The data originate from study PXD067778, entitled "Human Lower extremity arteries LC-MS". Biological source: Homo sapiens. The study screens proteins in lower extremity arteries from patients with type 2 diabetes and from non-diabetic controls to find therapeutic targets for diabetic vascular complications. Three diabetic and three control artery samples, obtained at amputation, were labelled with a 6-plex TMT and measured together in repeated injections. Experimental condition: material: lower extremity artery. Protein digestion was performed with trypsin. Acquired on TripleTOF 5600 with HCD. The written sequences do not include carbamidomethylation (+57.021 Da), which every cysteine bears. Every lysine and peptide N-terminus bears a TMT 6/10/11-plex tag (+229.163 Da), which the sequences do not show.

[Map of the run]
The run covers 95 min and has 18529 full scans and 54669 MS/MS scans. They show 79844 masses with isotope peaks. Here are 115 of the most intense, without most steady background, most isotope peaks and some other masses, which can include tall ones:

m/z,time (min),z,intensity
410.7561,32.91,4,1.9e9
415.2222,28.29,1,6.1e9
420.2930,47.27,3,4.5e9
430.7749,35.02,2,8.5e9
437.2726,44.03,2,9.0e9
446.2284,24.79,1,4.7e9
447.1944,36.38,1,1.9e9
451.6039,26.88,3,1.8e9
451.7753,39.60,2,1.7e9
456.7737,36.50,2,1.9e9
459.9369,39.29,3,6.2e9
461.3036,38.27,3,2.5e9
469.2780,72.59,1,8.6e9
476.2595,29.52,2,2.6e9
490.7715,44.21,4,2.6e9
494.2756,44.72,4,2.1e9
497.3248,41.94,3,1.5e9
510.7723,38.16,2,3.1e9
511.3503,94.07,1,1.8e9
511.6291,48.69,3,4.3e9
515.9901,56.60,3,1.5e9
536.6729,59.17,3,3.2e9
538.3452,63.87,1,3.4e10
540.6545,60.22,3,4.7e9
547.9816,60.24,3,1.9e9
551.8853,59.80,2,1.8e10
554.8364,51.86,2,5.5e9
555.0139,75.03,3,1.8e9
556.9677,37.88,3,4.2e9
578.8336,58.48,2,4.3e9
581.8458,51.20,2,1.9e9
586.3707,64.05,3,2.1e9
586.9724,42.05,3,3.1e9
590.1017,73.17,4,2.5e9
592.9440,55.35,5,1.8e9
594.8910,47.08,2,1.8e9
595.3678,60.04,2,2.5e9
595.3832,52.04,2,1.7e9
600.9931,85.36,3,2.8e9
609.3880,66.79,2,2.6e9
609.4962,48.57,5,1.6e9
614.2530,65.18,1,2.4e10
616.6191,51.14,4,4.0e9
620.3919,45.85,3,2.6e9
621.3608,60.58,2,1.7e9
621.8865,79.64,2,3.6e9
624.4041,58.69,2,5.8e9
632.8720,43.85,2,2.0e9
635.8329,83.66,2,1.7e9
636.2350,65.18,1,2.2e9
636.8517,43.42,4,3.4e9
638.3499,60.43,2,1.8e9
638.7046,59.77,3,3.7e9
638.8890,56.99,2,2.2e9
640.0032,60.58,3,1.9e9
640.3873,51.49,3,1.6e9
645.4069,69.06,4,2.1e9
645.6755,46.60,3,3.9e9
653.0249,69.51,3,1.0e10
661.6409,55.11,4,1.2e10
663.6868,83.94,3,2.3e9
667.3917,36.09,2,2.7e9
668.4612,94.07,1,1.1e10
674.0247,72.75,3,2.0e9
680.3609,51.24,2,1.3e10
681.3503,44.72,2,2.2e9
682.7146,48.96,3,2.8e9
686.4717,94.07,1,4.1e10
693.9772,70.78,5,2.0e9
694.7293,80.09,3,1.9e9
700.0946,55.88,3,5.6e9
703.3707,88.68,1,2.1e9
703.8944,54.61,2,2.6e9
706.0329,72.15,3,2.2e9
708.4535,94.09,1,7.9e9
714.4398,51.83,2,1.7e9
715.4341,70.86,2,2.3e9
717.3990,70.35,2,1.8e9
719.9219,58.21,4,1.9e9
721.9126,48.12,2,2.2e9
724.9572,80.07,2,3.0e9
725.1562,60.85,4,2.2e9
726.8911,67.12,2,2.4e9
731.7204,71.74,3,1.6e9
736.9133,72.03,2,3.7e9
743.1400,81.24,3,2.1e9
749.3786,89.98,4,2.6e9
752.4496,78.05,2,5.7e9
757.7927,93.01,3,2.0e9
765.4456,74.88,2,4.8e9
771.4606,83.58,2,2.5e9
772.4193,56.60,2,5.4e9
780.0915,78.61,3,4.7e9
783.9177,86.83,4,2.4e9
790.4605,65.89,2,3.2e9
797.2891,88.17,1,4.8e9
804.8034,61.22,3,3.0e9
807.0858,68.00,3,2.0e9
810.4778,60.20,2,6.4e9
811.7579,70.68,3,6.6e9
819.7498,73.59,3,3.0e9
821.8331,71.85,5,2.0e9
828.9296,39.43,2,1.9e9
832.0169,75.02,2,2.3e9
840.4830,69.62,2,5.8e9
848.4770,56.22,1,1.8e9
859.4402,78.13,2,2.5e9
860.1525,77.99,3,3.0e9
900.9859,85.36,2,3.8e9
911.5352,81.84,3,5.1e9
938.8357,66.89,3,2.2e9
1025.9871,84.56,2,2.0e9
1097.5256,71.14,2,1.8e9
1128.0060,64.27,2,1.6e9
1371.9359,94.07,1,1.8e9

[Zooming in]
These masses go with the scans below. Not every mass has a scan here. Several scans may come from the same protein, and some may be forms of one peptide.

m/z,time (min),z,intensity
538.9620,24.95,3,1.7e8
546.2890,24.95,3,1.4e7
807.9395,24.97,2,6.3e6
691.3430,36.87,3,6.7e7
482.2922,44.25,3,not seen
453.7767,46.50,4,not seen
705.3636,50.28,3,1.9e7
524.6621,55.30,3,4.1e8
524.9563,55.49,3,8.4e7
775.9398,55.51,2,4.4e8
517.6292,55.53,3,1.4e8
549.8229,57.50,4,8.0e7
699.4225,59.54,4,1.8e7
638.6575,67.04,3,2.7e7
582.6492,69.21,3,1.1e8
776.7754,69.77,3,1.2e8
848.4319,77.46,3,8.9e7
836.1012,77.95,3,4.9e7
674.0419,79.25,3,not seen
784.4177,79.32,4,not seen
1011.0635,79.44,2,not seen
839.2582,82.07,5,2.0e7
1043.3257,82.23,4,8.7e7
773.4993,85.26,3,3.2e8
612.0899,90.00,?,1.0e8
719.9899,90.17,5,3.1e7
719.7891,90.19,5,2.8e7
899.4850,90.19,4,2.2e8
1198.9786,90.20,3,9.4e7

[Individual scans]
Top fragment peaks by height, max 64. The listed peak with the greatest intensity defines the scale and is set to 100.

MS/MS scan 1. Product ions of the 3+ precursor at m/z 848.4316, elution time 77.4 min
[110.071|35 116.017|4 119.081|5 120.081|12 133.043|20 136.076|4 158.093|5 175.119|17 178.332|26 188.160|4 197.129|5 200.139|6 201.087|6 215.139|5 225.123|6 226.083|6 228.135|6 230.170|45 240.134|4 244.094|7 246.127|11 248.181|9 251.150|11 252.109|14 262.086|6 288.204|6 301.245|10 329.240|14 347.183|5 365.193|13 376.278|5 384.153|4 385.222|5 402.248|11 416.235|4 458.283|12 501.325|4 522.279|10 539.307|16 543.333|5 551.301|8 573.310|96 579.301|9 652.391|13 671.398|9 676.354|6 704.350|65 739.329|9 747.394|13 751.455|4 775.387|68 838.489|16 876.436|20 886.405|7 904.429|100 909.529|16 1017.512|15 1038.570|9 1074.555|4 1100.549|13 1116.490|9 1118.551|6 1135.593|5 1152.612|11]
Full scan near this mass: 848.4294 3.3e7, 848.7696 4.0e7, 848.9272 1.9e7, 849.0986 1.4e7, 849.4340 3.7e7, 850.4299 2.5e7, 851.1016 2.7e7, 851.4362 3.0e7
Best match: VEDMAELTCLNEASVLHNLR, secure, 99%
From: Myosin-11 (MYH11, P35749)
Peaks accounted for: 110.07 is imm(H) | 133.04 is imm(C(cam)) | 158.09 is y1-17 | 175.12 is y1 | 197.13 is internal LT-18 | 200.14 is internal LN-28 | 201.09 is internal AE | 215.14 is internal LT | 226.08 is internal NE-18 | 228.14 is internal LN | 230.17 is whole tag | 244.09 is internal NE | 251.15 is internal LH | 252.11 is internal HN | 262.09 is internal TC | 288.20 is y2 | 301.25 is a1 | 329.24 is b1 | 365.19 is internal LHN | 385.22 is y3-17 | 402.25 is y3 | 458.28 is b2 | 522.28 is y4-17 | 539.31 is y4 | 573.31 is b3 | 652.39 is y5 | 676.35 is a4 | 704.35 is b4 | 747.39 is a5 | 751.46 is y6 | 775.39 is b5 | 838.49 is y7 | 876.44 is y15-17(2+) | 904.43 is b6 | 909.53 is y8 | 1017.51 is b7 | 1038.57 is y9 | 1100.55 is b8-18 | 1135.59 is y10-17 | 1152.61 is y10

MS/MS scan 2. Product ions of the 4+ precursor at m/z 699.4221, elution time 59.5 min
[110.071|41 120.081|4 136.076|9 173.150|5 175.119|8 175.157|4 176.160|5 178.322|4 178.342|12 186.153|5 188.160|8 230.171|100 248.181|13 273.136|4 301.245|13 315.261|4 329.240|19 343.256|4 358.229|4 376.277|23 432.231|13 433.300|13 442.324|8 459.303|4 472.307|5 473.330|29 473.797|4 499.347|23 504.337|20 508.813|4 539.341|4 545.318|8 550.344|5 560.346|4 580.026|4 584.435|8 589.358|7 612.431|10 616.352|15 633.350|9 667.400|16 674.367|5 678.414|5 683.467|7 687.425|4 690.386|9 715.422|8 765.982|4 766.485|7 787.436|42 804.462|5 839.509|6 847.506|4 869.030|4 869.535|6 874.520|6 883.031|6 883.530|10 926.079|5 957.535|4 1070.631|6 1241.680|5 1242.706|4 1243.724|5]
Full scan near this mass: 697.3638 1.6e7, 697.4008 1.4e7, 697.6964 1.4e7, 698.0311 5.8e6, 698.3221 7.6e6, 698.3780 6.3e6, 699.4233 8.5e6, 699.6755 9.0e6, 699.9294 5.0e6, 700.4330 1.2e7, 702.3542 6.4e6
Best match: QLKDKTEFSIIHYAGK, secure, 99%
From: Myosin-11 (MYH11, P35749)
Peaks accounted for: 110.07 is imm(H) | 120.08 is imm(F) | 136.08 is imm(Y) | 230.17 is whole tag | 358.23 is b1 | 376.28 is y1 | 433.30 is y2 | 472.31 is b4(2+) | 504.34 is y3 | 667.40 is y4 | 765.98 is b7(2+) | 766.49 is b7(2+) M+1 | 787.44 is y5-17 | 804.46 is y5 | 839.51 is b8(2+) | 874.52 is b9-17(2+) | 883.03 is b9(2+) | 883.53 is b9(2+) M+1

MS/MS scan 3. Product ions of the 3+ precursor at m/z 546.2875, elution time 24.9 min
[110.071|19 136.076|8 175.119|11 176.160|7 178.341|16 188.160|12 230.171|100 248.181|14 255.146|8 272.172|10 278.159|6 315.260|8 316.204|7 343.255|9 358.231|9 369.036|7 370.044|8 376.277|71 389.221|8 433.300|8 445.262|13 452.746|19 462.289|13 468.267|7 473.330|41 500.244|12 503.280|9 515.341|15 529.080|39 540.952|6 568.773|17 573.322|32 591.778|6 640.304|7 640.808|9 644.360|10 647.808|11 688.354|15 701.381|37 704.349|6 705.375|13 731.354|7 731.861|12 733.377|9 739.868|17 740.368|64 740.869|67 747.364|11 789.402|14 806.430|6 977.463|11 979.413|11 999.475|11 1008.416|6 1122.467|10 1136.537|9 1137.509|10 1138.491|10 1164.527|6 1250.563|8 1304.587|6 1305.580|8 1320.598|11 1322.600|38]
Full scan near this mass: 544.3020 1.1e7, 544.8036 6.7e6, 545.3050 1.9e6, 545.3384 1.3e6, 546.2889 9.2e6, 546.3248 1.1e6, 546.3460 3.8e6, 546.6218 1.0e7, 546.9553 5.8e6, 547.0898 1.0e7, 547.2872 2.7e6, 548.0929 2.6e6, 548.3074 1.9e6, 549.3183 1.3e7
Best match: no reliable match

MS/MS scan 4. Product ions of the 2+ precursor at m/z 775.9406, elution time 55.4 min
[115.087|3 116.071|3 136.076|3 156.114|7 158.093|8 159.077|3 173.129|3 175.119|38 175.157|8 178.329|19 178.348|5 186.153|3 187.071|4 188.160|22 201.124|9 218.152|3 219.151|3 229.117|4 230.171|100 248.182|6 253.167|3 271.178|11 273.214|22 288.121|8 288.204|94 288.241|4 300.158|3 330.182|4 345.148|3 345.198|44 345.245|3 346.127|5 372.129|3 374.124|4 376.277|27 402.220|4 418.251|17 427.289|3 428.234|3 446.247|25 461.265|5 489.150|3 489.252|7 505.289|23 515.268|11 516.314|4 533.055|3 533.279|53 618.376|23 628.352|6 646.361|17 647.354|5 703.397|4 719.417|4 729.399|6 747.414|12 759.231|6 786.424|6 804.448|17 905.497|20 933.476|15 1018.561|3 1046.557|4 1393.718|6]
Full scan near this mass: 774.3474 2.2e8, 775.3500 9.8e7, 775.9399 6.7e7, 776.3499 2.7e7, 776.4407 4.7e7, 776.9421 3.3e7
Best match: DTSITGELEK, secure, 99%
From: Myosin-11 (MYH11, P35749)
Peaks accounted for: 230.17 is whole tag | 288.12 is internal TGE | 300.16 is internal GEL | 345.20 is b1 | 376.28 is y1 | 418.25 is a2 | 428.23 is b2-18 | 446.25 is b2 | 505.29 is a3 | 515.27 is b3-18 | 533.28 is b3 | 628.35 is b4-18 | 646.36 is b4 | 719.42 is a5 | 729.40 is b5-18 | 747.41 is b5 | 786.42 is b6-18 | 933.48 is b7 | 1018.56 is a8 | 1046.56 is b8

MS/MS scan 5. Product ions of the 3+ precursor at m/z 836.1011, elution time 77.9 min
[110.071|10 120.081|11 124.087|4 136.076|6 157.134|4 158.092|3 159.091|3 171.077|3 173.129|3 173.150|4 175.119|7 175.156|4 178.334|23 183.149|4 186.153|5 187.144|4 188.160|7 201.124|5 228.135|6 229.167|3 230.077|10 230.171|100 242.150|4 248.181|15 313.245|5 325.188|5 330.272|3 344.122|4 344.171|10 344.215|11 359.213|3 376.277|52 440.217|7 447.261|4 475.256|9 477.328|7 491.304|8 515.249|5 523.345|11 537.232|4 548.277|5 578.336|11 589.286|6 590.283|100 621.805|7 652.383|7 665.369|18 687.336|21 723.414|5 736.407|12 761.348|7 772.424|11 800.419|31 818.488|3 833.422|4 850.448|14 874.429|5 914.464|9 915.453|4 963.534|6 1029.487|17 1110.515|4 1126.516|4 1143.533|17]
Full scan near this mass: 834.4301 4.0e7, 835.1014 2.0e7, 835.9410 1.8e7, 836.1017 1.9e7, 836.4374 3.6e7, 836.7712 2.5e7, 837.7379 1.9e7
Best match: NMDPLNDNVTSLLNASSDK, secure, 99%
From: Myosin-11 (MYH11, P35749)
Peaks accounted for: 173.13 is internal VT-28 | 201.12 is internal VT | 228.14 is internal LN | 230.08 is internal ND | 230.17 is whole tag | 325.19 is internal PLN | 344.12 is internal NDN | 344.22 is b1 | 376.28 is y1 | 440.22 is internal DPLN | 447.26 is a2 | 475.26 is b2 | 491.30 is y2 | 578.34 is y3 | 590.28 is b3 | 665.37 is y4 | 687.34 is b4 | 736.41 is y5 | 772.42 is a5 | 800.42 is b5 | 833.42 is y6-17 | 850.45 is y6 | 914.46 is b6 | 963.53 is y7 | 1029.49 is b7 | 1126.52 is b8-17 | 1143.53 is b8

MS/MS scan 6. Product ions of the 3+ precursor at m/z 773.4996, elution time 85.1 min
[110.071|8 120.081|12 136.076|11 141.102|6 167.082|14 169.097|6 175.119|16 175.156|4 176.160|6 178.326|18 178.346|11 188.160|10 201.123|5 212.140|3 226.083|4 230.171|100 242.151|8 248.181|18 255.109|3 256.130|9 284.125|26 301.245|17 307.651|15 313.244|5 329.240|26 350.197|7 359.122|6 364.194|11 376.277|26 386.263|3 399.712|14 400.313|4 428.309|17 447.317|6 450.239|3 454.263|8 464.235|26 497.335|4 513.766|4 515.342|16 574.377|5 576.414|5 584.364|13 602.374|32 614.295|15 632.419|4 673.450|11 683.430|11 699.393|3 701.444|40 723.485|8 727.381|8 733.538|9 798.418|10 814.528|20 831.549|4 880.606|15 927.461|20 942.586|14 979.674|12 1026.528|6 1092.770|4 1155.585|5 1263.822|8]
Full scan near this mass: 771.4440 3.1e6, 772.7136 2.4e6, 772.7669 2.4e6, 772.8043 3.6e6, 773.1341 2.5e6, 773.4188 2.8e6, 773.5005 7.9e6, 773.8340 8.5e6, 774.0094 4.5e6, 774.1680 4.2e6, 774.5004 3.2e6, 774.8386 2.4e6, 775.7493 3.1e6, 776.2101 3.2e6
Best match: VVSSVLQLGNIVFKK, secure, 99%
From: Myosin-11 (MYH11, P35749)
Peaks accounted for: 120.08 is imm(F) | 230.17 is whole tag | 301.25 is a1 | 329.24 is b1 | 376.28 is y1 | 400.31 is a2 | 428.31 is b2 | 497.34 is b3-18 | 515.34 is b3 | 574.38 is a4 | 584.36 is b4-18 | 602.37 is b4 | 632.42 is y7(2+) | 673.45 is a5 | 683.43 is b5-18 | 701.44 is b5 | 733.54 is y2 | 814.53 is b6 | 880.61 is y3 | 942.59 is b7 | 979.67 is y4 | 1092.77 is y5 | 1263.82 is y7

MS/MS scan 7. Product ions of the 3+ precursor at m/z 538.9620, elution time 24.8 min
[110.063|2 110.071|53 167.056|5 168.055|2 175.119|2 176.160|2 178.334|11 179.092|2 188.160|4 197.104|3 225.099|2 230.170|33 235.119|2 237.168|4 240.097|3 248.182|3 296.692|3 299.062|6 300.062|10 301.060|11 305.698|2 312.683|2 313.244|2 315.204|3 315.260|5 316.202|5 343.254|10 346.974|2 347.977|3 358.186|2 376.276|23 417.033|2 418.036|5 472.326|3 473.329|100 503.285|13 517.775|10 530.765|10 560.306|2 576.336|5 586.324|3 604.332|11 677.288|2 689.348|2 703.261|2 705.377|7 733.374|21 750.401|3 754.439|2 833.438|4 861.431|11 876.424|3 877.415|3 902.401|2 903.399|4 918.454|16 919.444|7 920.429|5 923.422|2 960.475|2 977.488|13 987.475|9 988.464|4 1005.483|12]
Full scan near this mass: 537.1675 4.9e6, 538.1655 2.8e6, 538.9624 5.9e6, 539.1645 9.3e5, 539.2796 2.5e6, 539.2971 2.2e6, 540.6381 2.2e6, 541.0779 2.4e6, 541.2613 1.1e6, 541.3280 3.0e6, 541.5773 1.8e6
Best match: LCTEQGSHPK, secure, 99%
From: Myosin-11 (MYH11, P35749)
Peaks accounted for: 110.07 is imm(H) | 197.10 is internal SH-28 | 225.10 is internal SH | 230.17 is whole tag | 235.12 is internal HP | 237.17 is y2(2+) | 305.70 is y3(2+) | 315.26 is a1 | 343.25 is b1 | 376.28 is y1 | 473.33 is y2 | 503.29 is b2 | 576.34 is a3 | 586.32 is b3-18 | 604.33 is b3 | 705.38 is a4 | 733.37 is b4 | 754.44 is y5 | 833.44 is a5 | 861.43 is b5 | 918.45 is b6 | 977.49 is a7 | 987.48 is b7-18 | 988.46 is b7-17 | 1005.48 is b7

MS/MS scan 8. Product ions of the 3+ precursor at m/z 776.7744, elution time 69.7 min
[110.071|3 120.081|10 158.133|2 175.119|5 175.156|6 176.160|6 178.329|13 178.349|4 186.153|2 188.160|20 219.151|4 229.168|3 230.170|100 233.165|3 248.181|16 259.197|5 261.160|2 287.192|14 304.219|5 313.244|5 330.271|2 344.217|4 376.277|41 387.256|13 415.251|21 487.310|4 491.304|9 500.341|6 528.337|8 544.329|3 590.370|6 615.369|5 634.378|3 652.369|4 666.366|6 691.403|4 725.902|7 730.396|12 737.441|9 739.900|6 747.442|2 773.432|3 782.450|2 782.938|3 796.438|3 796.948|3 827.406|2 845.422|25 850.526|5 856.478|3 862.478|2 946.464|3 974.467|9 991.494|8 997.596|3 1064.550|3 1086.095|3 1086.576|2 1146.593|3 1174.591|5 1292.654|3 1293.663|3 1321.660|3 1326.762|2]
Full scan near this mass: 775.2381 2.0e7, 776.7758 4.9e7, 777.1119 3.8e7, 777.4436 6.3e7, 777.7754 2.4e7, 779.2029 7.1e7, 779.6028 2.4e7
Best match: GQLSDDEKFLFVDK, secure, 99%
From: Myosin-11 (MYH11, P35749)
Peaks accounted for: 120.08 is imm(F) | 230.17 is whole tag | 233.17 is internal FL-28 | 259.20 is a1 | 261.16 is internal FL | 287.19 is b1 | 376.28 is y1 | 387.26 is a2 | 415.25 is b2 | 487.31 is internal EK | 491.30 is y2 | 500.34 is a3 | 528.34 is b3 | 590.37 is y3 | 615.37 is b4 | 634.38 is internal EKF | 666.37 is b8(2+) | 730.40 is b5 | 737.44 is y4 | 739.90 is b9(2+) | 796.44 is b10(2+) | 827.41 is b6-18 | 845.42 is b6 | 850.53 is y5 | 974.47 is b7 | 997.60 is y6

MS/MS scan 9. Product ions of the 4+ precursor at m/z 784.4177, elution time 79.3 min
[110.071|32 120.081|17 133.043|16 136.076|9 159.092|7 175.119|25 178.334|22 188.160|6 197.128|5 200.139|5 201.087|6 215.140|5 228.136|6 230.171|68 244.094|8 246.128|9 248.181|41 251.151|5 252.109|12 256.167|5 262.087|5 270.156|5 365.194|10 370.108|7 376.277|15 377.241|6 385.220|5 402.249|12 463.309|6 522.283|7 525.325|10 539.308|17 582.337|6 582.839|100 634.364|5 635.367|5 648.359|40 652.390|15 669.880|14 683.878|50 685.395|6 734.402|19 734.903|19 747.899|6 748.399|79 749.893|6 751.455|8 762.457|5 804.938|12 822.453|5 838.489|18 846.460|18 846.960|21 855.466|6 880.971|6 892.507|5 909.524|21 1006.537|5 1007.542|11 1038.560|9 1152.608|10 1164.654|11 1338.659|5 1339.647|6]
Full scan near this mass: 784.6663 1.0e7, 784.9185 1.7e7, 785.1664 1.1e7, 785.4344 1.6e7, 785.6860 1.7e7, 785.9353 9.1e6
Relative to scan 1, the neutral mass is about 591.37 Da heavier. Shared peaks include scan 1's y3, y4, y5, y6, y7, y8, y9 and y10. Moved by the same mass: scan 1's b3 to 1164.65 (b6 here).
Best match: FSKVEDMAELTCLNEASVLHNLR, secure, 99%
From: Myosin-11 (MYH11, P35749)
Peaks accounted for: 110.07 is imm(H) | 120.08 is imm(F) | 133.04 is imm(C(cam)) | 175.12 is y1 | 197.13 is internal LT-18 | 200.14 is internal LN-28 | 201.09 is internal AE | 215.14 is internal LT | 228.14 is internal LN | 230.17 is whole tag | 244.09 is internal NE | 251.15 is internal LH | 252.11 is internal HN | 262.09 is internal TC | 270.16 is y4(2+) | 365.19 is internal LHN | 377.24 is b1 | 385.22 is y3-17 | 402.25 is y3 | 522.28 is y4-17 | 525.33 is b5(2+) | 539.31 is y4 | 582.84 is b6(2+) | 635.37 is y5-17 | 648.36 is b7(2+) | 652.39 is y5 | 683.88 is b8(2+) | 748.40 is b9(2+) | 751.46 is y6 | 804.94 is b10(2+) | 838.49 is y7 | 846.46 is b11-18(2+) | 846.96 is b11-17(2+) | 855.47 is b11(2+) | 892.51 is y8-17 | 909.52 is y8 | 1038.56 is y9 | 1152.61 is y10 | 1164.65 is b6

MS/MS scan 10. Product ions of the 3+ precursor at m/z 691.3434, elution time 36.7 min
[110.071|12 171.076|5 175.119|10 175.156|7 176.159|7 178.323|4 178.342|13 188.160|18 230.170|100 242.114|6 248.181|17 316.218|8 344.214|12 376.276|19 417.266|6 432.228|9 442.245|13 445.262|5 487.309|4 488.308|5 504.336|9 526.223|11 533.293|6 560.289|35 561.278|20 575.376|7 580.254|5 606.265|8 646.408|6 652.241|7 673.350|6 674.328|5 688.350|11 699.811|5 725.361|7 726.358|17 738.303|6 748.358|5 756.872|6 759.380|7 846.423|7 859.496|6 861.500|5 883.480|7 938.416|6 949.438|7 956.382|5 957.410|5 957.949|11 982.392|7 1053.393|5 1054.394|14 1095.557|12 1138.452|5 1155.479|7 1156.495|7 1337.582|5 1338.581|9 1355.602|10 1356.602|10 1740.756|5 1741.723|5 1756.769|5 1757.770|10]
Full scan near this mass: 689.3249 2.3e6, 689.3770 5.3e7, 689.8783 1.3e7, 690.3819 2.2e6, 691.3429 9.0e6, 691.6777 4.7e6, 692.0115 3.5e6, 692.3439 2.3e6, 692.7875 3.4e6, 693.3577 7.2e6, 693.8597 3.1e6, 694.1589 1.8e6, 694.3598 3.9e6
Best match: NTDQASMPDNTAAQK with a sodium ion in place of a proton (+21.982 Da); the site is not settled, probable, 90%
From: Myosin-11 (MYH11, P35749) (or a close relative)
Peaks accounted for: 230.17 is whole tag | 316.22 is a1 | 344.21 is b1 | 376.28 is y1 | 417.27 is a2 | 445.26 is b2 | 487.31 is y2-17 | 504.34 is y2 | 560.29 is b3 | 575.38 is y3 | 646.41 is y4 | 688.35 is b4 | 748.36 is y12-17(2+) | 756.87 is y12(2+) | 759.38 is b5 | 846.42 is b6 | 861.50 is y6 | 1095.56 is y8

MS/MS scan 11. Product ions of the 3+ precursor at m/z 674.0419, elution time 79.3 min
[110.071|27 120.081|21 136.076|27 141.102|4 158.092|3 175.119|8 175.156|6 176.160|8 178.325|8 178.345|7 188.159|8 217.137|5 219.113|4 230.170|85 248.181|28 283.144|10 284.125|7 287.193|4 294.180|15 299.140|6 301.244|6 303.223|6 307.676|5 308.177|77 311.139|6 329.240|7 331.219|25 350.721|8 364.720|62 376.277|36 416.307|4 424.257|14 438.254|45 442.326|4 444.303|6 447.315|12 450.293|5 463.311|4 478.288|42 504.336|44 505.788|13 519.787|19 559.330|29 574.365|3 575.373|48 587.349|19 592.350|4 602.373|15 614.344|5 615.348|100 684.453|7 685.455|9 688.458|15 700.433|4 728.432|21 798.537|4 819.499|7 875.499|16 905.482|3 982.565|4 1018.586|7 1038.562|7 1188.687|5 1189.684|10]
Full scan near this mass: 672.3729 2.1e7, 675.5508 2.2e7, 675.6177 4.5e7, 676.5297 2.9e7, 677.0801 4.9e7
Best match: TFHIFYYMIAGAK, secure, 99%
From: Myosin-11 (MYH11, P35749)
Peaks accounted for: 110.07 is imm(H) | 120.08 is imm(F) | 136.08 is imm(Y) | 230.17 is whole tag | 283.14 is internal FY-28 | 303.22 is a1 | 308.18 is b3(2+) | 311.14 is internal FY | 331.22 is b1 | 364.72 is b4(2+) | 376.28 is y1 | 438.25 is b5(2+) | 447.32 is y2 | 450.29 is a2 | 478.29 is b2 | 504.34 is y3 | 519.79 is b6(2+) | 575.37 is y4 | 587.35 is a3 | 615.35 is b3 | 688.46 is y5 | 700.43 is a4 | 728.43 is b4 | 819.50 is y6 | 875.50 is b5 | 982.57 is y7 | 1038.56 is b6

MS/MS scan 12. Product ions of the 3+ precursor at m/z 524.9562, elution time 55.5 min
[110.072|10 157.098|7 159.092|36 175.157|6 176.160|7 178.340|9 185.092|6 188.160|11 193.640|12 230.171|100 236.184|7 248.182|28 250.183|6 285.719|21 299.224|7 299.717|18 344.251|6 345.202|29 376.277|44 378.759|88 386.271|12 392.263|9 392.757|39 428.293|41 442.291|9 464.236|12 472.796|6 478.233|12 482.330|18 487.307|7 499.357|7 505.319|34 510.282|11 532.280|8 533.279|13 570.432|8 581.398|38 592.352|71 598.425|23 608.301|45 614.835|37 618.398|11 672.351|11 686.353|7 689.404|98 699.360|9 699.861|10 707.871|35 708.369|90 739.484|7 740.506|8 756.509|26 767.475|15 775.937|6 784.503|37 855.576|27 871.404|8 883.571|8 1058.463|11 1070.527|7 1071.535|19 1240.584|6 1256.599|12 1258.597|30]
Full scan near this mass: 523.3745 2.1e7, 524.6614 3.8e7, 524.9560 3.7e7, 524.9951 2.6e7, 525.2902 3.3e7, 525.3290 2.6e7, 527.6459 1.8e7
Best match: DTSITGELEK, carrying a sodium ion in place of a proton (+21.982 Da) at an undetermined site, uncertain, 40%
From: Myosin-11 (MYH11, P35749), if the peptide is right
Peaks accounted for: 230.17 is whole tag | 345.20 is b1 | 376.28 is y1 | 487.31 is y2-18 | 505.32 is y2 | 533.28 is b3 | 614.84 is y9(2+) | 618.40 is y3

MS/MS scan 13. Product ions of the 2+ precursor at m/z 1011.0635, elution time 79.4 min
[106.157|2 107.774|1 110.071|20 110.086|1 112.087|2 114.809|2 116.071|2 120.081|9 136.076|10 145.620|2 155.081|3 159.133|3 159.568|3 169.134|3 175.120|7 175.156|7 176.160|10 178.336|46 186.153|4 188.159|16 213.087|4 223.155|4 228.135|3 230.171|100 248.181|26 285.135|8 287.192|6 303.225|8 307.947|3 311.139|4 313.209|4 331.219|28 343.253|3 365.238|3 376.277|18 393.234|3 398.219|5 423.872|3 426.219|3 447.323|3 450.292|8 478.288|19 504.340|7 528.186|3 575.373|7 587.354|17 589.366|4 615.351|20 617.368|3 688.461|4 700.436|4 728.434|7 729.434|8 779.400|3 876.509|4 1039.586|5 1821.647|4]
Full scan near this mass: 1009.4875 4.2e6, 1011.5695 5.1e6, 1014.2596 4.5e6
Best match: TFHIFYYMIAGAK picked at isotope +1, secure, 99%
From: Myosin-11 (MYH11, P35749)
Peaks accounted for: 110.07 is imm(H) | 120.08 is imm(F) | 136.08 is imm(Y) | 230.17 is whole tag | 303.23 is a1 | 331.22 is b1 | 376.28 is y1 | 398.22 is internal FHI | 450.29 is a2 | 478.29 is b2 | 504.34 is y3 | 575.37 is y4 | 587.35 is a3 | 615.35 is b3 | 688.46 is y5 | 700.44 is a4 | 728.43 is b4 | 729.43 is b4 M+1

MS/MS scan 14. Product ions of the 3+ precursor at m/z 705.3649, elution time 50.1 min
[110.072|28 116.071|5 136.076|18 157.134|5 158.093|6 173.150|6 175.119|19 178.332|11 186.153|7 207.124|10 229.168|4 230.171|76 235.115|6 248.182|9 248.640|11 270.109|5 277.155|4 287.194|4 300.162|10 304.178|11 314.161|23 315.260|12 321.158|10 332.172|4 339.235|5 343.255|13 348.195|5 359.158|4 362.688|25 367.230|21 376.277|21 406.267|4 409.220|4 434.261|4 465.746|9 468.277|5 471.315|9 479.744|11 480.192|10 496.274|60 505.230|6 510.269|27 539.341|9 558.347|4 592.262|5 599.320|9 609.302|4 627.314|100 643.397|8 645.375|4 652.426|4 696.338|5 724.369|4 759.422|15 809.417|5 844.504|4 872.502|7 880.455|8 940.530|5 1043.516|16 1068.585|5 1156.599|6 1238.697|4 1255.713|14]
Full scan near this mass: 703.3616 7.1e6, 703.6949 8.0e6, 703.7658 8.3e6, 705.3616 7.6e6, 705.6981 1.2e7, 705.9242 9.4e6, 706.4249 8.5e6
Best match: HEMPPHIYAIADTAYR, secure, 99%
From: Myosin-11 (MYH11, P35749)
Peaks accounted for: 110.07 is imm(H) | 136.08 is imm(Y) | 158.09 is y1-17 | 175.12 is y1 | 230.17 is whole tag | 248.64 is b2(2+) | 277.16 is internal IY | 314.16 is b3(2+) | 321.16 is y2-17 | 332.17 is internal PPH | 339.24 is a1 | 348.20 is internal IYA | 359.16 is internal ADTA | 362.69 is b4(2+) | 367.23 is b1 | 409.22 is y3 | 468.28 is a2 | 479.74 is b6(2+) | 496.27 is b2 | 510.27 is y4 | 599.32 is a3 | 609.30 is b3-18 | 627.31 is b3 | 696.34 is y6 | 724.37 is b4 | 809.42 is y7 | 880.46 is y8 | 1043.52 is y9 | 1156.60 is y10
Another precursor seems to contribute: LQSSNLYK, charge 2, m/z 705.92; its peaks: 376.28 is y1 | 471.32 is b2 | 539.34 is y2 | 558.35 is b3 | 645.38 is b4 | 652.43 is y3 | 759.42 is b5 | 872.50 is b6 | 940.53 is y6

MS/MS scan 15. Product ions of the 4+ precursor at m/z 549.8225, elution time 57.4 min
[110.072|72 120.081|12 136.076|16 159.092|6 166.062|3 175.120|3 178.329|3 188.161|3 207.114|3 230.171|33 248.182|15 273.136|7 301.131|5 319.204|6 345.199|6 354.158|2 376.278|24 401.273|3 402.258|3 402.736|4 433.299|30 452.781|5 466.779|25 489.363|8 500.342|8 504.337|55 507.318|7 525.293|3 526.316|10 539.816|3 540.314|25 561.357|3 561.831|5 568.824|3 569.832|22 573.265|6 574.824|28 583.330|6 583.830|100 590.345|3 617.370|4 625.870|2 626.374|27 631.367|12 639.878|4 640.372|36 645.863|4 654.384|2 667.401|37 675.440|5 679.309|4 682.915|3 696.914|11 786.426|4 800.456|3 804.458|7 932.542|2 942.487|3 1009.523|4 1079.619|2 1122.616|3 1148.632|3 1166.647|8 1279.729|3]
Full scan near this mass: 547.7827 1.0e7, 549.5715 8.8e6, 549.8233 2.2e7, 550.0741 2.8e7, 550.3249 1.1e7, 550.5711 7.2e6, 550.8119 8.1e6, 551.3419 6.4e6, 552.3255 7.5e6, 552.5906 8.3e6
Against scan 2, this peptide measures about 598.40 Da lighter. Recurring here: that scan's y1, y2, y3, y4 and y5. Moved by the same mass, divided by the ion's charge: that scan's b7(2+) to 466.78 (b4(2+) here), b8(2+) to 540.31 (b5(2+) here), b9(2+) to 583.83 (b6(2+) here).
Best match: DKTEFSIIHYAGK, secure, 99%
From: Myosin-11 (MYH11, P35749)
Peaks accounted for: 110.07 is imm(H) | 120.08 is imm(F) | 136.08 is imm(Y) | 230.17 is whole tag | 273.14 is internal HY-28 | 301.13 is internal HY | 345.20 is b1 | 376.28 is y1 | 402.26 is b3(2+) | 402.74 is y5(2+) | 433.30 is y2 | 466.78 is b4(2+) | 504.34 is y3 | 540.31 is b5(2+) | 574.82 is b6-18(2+) | 583.83 is b6(2+) | 631.37 is b7-18(2+) | 640.37 is b7(2+) | 667.40 is y4 | 696.91 is b8(2+) | 804.46 is y5 | 932.54 is b4 | 1079.62 is b5 | 1148.63 is b6-18 | 1166.65 is b6 | 1279.73 is b7

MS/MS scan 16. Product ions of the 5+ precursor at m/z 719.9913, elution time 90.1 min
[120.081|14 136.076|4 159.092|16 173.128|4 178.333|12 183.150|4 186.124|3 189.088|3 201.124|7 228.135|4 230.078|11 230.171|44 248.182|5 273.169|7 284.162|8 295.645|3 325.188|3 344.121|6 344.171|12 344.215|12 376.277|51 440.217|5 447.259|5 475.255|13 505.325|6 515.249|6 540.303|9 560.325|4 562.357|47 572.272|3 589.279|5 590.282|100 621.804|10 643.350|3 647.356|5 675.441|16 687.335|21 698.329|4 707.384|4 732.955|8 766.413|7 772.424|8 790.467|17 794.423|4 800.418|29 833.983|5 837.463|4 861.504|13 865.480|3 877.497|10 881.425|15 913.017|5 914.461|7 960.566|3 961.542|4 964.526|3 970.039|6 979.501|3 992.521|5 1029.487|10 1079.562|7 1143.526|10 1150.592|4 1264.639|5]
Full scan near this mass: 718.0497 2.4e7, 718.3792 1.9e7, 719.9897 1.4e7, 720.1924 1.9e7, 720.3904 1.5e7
Best match: NMDPLNDNVTSLLNASSDKFVADLWK picked at isotope +1, secure, 99%
From: Myosin-11 (MYH11, P35749)
Peaks accounted for: 120.08 is imm(F) | 159.09 is imm(W) | 173.13 is internal VT-28 | 189.09 is internal TS | 201.12 is internal VT | 228.14 is internal LN | 230.08 is internal ND | 230.17 is whole tag | 273.17 is y2-17(2+) | 325.19 is internal PLN | 344.12 is internal NDN | 344.22 is b1 | 376.28 is y1 | 440.22 is internal DPLN | 447.26 is a2 | 475.26 is b2 | 560.33 is internal SDK | 562.36 is y2 | 572.27 is b3-18 | 590.28 is b3 | 647.36 is internal SSDK | 675.44 is y3 | 687.34 is b4 | 732.96 is y8(2+) | 772.42 is a5 | 790.47 is y4 | 800.42 is b5 | 833.98 is y10(2+) | 861.50 is y5 | 877.50 is y11(2+) | 913.02 is y12(2+) | 914.46 is b6 | 960.57 is y6 | 970.04 is y13(2+) | 1029.49 is b7 | 1143.53 is b8

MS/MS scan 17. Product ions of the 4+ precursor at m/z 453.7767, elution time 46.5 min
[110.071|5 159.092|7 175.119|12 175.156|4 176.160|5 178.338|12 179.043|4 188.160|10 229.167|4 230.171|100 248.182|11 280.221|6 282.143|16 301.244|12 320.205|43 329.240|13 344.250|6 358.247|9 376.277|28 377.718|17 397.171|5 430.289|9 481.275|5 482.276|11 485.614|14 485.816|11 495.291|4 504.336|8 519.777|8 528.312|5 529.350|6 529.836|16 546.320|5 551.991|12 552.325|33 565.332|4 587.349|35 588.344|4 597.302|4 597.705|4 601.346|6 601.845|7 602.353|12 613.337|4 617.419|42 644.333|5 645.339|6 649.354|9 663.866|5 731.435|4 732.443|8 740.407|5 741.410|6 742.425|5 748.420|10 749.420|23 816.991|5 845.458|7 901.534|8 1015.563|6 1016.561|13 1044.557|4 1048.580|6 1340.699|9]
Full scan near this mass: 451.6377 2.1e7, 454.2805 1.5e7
Best match: VTVGKDDIQK with a sodium ion in place of a proton (+21.982 Da); the site is not settled, probable, 90%
From: Myosin-11 (MYH11, P35749)
Peaks accounted for: 230.17 is whole tag | 301.24 is a1 | 329.24 is b1 | 376.28 is y1 | 377.72 is y4(2+) | 430.29 is b2 | 495.29 is y9(3+) | 504.34 is y2 | 529.84 is b6(2+) | 617.42 is y3 | 742.43 is y9(2+)

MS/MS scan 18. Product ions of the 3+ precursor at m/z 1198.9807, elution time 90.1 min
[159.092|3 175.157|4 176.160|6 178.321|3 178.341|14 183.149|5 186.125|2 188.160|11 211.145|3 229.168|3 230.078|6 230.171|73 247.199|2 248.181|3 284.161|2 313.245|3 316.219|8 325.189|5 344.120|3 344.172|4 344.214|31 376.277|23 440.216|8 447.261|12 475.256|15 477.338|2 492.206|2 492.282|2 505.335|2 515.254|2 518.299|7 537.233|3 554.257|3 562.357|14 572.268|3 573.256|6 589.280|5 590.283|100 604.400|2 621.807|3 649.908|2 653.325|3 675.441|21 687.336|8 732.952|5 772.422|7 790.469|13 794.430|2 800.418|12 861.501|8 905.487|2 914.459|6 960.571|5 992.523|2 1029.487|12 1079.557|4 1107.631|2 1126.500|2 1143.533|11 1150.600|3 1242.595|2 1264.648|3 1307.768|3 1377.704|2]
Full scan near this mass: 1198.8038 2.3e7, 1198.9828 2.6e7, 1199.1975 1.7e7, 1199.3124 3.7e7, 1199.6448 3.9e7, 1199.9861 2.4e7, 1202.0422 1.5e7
Against scan 5, the neutral mass is about 1088.64 Da heavier. Shared peaks include that scan's b2, b3, b4, b5, b6, b7, b8 and y1.
Best match: NMDPLNDNVTSLLNASSDKFVADLWK, secure, 99%
From: Myosin-11 (MYH11, P35749)
Peaks accounted for: 159.09 is imm(W) | 183.15 is internal PL-28 | 211.15 is internal PL | 230.08 is internal ND | 230.17 is whole tag | 316.22 is a1 | 325.19 is internal PLN | 344.12 is internal NDN | 344.21 is b1 | 376.28 is y1 | 440.22 is internal DPLN | 447.26 is a2 | 475.26 is b2 | 477.34 is internal KF-28 | 505.34 is internal KF | 554.26 is internal PLNDN | 562.36 is y2 | 572.27 is b3-18 | 573.26 is b3-17 | 590.28 is b3 | 604.40 is internal KFV | 653.33 is internal PLNDNV | 675.44 is y3 | 687.34 is b4 | 732.95 is y8(2+) | 772.42 is a5 | 790.47 is y4 | 800.42 is b5 | 861.50 is y5 | 914.46 is b6 | 960.57 is y6 | 1029.49 is b7 | 1107.63 is y7 | 1126.50 is b8-17 | 1143.53 is b8 | 1242.60 is b9

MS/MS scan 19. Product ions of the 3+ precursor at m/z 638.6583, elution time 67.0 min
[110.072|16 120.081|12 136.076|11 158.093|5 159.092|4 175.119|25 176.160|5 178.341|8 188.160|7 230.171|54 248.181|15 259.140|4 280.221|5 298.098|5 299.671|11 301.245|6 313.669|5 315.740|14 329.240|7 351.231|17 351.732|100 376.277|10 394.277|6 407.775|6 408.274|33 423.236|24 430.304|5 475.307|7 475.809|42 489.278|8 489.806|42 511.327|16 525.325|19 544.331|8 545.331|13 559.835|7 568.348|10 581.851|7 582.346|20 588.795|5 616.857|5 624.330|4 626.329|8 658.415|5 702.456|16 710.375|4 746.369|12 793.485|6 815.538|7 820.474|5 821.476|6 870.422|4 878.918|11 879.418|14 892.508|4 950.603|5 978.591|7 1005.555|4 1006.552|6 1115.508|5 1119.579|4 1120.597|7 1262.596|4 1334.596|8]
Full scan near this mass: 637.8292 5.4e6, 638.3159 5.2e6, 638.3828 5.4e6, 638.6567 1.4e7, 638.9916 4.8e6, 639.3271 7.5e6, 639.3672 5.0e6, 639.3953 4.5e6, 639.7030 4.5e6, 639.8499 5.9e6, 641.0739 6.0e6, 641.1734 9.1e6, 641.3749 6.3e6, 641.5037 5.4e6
Best match: VCHLMGINVTDFTR with a sodium ion in place of a proton (+21.982 Da); the site is not settled, outside chance, 35%
From: Myosin-11 (MYH11, P35749), if the peptide is right
Peaks accounted for: 110.07 is imm(H) | 120.08 is imm(F) | 158.09 is y1-17 | 175.12 is y1 | 230.17 is whole tag | 259.14 is y2-17 | 301.25 is a1 | 313.67 is b3(2+) | 329.24 is b1 | 423.24 is y3 | 626.33 is b3 | 746.37 is b11(2+) | 870.42 is b13(2+)

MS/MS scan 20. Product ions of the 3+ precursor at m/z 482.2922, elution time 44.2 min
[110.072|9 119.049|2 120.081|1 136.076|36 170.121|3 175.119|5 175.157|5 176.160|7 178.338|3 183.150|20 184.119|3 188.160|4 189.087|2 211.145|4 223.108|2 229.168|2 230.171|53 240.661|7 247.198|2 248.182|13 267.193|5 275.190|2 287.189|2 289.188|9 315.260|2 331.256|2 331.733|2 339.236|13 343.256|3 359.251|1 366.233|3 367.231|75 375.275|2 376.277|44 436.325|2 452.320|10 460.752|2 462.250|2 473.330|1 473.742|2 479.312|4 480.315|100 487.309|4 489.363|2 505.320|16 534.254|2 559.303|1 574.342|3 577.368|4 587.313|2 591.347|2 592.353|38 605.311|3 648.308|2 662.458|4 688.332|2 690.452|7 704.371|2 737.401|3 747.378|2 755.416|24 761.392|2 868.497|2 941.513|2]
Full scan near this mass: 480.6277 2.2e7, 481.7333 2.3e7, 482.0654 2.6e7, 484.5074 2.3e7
Best match: HLPIYSEK, secure, 99%
From: Myosin-11 (MYH11, P35749)
Peaks accounted for: 110.07 is imm(H) | 136.08 is imm(Y) | 183.15 is internal LP-28 | 184.12 is b1(2+) | 211.15 is internal LP | 230.17 is whole tag | 240.66 is b2(2+) | 289.19 is b3(2+) | 339.24 is a1 | 359.25 is y1-17 | 367.23 is b1 | 376.28 is y1 | 452.32 is a2 | 480.32 is b2 | 487.31 is y2-18 | 505.32 is y2 | 574.34 is y3-18 | 577.37 is b3 | 592.35 is y3 | 662.46 is a4 | 690.45 is b4 | 737.40 is y4-18 | 755.42 is y4 | 868.50 is y5

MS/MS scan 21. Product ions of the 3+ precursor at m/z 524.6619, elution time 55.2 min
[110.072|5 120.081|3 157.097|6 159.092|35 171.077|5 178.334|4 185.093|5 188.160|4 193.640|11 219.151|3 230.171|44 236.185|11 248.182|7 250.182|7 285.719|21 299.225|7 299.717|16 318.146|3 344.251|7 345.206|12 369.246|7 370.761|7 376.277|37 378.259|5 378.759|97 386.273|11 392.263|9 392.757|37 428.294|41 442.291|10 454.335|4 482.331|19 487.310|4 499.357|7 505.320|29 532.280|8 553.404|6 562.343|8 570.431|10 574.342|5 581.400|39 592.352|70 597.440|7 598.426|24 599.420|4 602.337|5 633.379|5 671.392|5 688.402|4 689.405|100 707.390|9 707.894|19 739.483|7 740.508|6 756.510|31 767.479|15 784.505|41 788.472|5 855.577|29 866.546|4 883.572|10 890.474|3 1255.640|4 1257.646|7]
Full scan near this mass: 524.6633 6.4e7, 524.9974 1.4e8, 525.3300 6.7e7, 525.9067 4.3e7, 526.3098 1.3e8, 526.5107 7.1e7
Best match: RLVWVPSEK, secure, 99%
From: Myosin-11 (MYH11, P35749)
Peaks accounted for: 157.10 is internal PS-28 | 159.09 is imm(W) | 185.09 is internal PS | 193.64 is b1(2+) | 230.17 is whole tag | 250.18 is b2(2+) | 299.72 is b3(2+) | 345.21 is y4(2+) | 376.28 is y1 | 386.27 is b1 | 392.76 is b4(2+) | 442.29 is b5(2+) | 482.33 is b2-17 | 487.31 is y2-18 | 499.36 is b2 | 505.32 is y2 | 570.43 is a3 | 574.34 is y3-18 | 581.40 is b3-17 | 592.35 is y3 | 598.43 is b3 | 671.39 is y4-18 | 689.41 is y4 | 756.51 is a4 | 767.48 is b4-17 | 784.51 is b4 | 788.47 is y5 | 855.58 is a5 | 866.55 is b5-17 | 883.57 is b5

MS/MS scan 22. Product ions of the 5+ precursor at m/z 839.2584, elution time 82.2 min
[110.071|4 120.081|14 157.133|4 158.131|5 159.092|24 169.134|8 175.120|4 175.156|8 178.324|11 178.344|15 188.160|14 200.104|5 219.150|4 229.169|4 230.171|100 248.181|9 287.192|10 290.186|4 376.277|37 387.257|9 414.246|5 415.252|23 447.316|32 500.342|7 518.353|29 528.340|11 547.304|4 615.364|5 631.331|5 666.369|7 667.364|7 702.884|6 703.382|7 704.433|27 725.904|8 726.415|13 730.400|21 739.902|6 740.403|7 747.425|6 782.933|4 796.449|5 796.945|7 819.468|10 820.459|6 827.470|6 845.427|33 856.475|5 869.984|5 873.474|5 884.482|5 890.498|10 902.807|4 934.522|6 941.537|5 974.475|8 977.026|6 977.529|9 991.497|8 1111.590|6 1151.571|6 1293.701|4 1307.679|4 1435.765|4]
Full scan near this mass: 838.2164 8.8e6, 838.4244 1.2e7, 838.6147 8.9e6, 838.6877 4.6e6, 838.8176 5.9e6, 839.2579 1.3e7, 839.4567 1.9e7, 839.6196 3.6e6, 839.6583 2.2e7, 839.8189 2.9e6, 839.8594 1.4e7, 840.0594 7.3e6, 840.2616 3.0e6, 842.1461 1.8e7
Best match: unknown

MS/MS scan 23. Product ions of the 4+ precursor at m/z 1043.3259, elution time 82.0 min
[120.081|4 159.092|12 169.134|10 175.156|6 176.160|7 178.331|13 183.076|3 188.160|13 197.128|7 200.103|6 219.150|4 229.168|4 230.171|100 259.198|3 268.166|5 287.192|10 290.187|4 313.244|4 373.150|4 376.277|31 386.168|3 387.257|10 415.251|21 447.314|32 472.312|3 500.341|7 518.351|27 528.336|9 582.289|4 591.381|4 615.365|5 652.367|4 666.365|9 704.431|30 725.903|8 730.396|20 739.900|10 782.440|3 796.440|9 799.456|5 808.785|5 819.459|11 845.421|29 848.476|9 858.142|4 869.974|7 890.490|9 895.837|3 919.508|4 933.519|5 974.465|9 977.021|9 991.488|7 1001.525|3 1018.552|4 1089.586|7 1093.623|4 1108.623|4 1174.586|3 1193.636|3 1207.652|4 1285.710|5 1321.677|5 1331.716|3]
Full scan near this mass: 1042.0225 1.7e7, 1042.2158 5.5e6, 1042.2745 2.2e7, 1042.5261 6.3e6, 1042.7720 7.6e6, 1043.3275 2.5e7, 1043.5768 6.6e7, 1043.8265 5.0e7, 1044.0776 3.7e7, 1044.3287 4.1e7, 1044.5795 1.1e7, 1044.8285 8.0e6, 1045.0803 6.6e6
Compared with scan 8, this peptide measures about 1841.97 Da heavier. The peaks in common include scan 8's b4, b5, b6, b7, b8(2+), b9(2+), b10(2+) and y1.
Best match: GQLSDDEKFLFVDKNFINSPVAQADWAAK, secure, 99%
From: Myosin-11 (MYH11, P35749)
Peaks accounted for: 120.08 is imm(F) | 159.09 is imm(W) | 169.13 is internal PV-28 | 197.13 is internal PV | 200.10 is internal AQ | 230.17 is whole tag | 259.20 is a1 | 268.17 is internal PVA | 287.19 is b1 | 373.15 is internal ADW | 376.28 is y1 | 386.17 is internal AQAD | 387.26 is a2 | 415.25 is b2 | 447.31 is y2 | 472.31 is internal KN | 500.34 is a3 | 518.35 is y3 | 528.34 is b3 | 582.29 is internal PVAQAD | 615.37 is b4 | 666.37 is b8(2+) | 704.43 is y4 | 730.40 is b5 | 739.90 is b9(2+) | 796.44 is b10(2+) | 808.79 is b15(3+) | 819.46 is y5 | 845.42 is b6 | 869.97 is b11(2+) | 890.49 is y6 | 919.51 is b12(2+) | 933.52 is b18(3+) | 974.47 is b7 | 977.02 is b13(2+) | 1001.53 is y7-17 | 1018.55 is y7 | 1089.59 is y8 | 1285.71 is y10 | 1331.72 is b8

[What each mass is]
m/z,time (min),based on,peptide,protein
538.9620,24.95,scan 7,LCTEQGSHPK,MYH11
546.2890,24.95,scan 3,not assigned,-
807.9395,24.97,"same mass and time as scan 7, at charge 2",LCTEQGSHPK,MYH11
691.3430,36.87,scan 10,NTDQASMPDNTAAQK with a sodium ion in place of a proton (+21.982 Da) (unlocalised),MYH11 (or a close relative)
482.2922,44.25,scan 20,HLPIYSEK,MYH11
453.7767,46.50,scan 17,"VTVGKDDIQK and a sodium ion in place of a proton (+21.982 Da), position not fixed by the fragments",MYH11
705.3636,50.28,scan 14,HEMPPHIYAIADTAYR,MYH11
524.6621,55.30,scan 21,RLVWVPSEK,MYH11
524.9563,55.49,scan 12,"DTSITGELEK, carrying a sodium ion in place of a proton (+21.982 Da) at an undetermined site (only a guess)","MYH11, if the peptide is right"
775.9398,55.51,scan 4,DTSITGELEK,MYH11
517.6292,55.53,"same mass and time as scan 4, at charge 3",DTSITGELEK,MYH11
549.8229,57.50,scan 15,DKTEFSIIHYAGK,MYH11
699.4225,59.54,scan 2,QLKDKTEFSIIHYAGK,MYH11
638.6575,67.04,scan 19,"VCHLMGINVTDFTR plus a sodium ion in place of a proton (+21.982 Da), site not determined (only a guess)","MYH11, if the peptide is right"
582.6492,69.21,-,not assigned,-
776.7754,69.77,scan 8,GQLSDDEKFLFVDK,MYH11
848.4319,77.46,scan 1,VEDMAELTCLNEASVLHNLR,MYH11
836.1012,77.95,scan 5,NMDPLNDNVTSLLNASSDK,MYH11
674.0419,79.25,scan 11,TFHIFYYMIAGAK,MYH11
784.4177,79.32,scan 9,FSKVEDMAELTCLNEASVLHNLR,MYH11
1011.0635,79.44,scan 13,TFHIFYYMIAGAK picked at isotope +1,MYH11
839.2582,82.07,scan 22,not assigned,-
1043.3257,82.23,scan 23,GQLSDDEKFLFVDKNFINSPVAQADWAAK,MYH11
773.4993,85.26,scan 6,VVSSVLQLGNIVFKK,MYH11
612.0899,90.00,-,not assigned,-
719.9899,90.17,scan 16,NMDPLNDNVTSLLNASSDKFVADLWK picked at isotope +1,MYH11
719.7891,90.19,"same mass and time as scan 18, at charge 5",NMDPLNDNVTSLLNASSDKFVADLWK,MYH11
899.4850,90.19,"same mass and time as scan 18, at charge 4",NMDPLNDNVTSLLNASSDKFVADLWK,MYH11
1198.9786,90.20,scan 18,NMDPLNDNVTSLLNASSDKFVADLWK,MYH11

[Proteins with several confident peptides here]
- Scans 1, 2, 4, 5, 6, 7, 8, 9, 10, 11, 13, 14, 15, 16, 17, 18, 20, 21 and 23: 17 peptides of Myosin-11 (MYH11, P35749). These scans cover residues 5-42, 69-78, 84-106, 130-137, 148-163, 207-216, 280-292, 349-363, 366-380, 553-562, 568-583 and 595-620 of its 1972 residues. 1 of the peptides could also come from a close relative. Scans 12 and 19 may belong here too.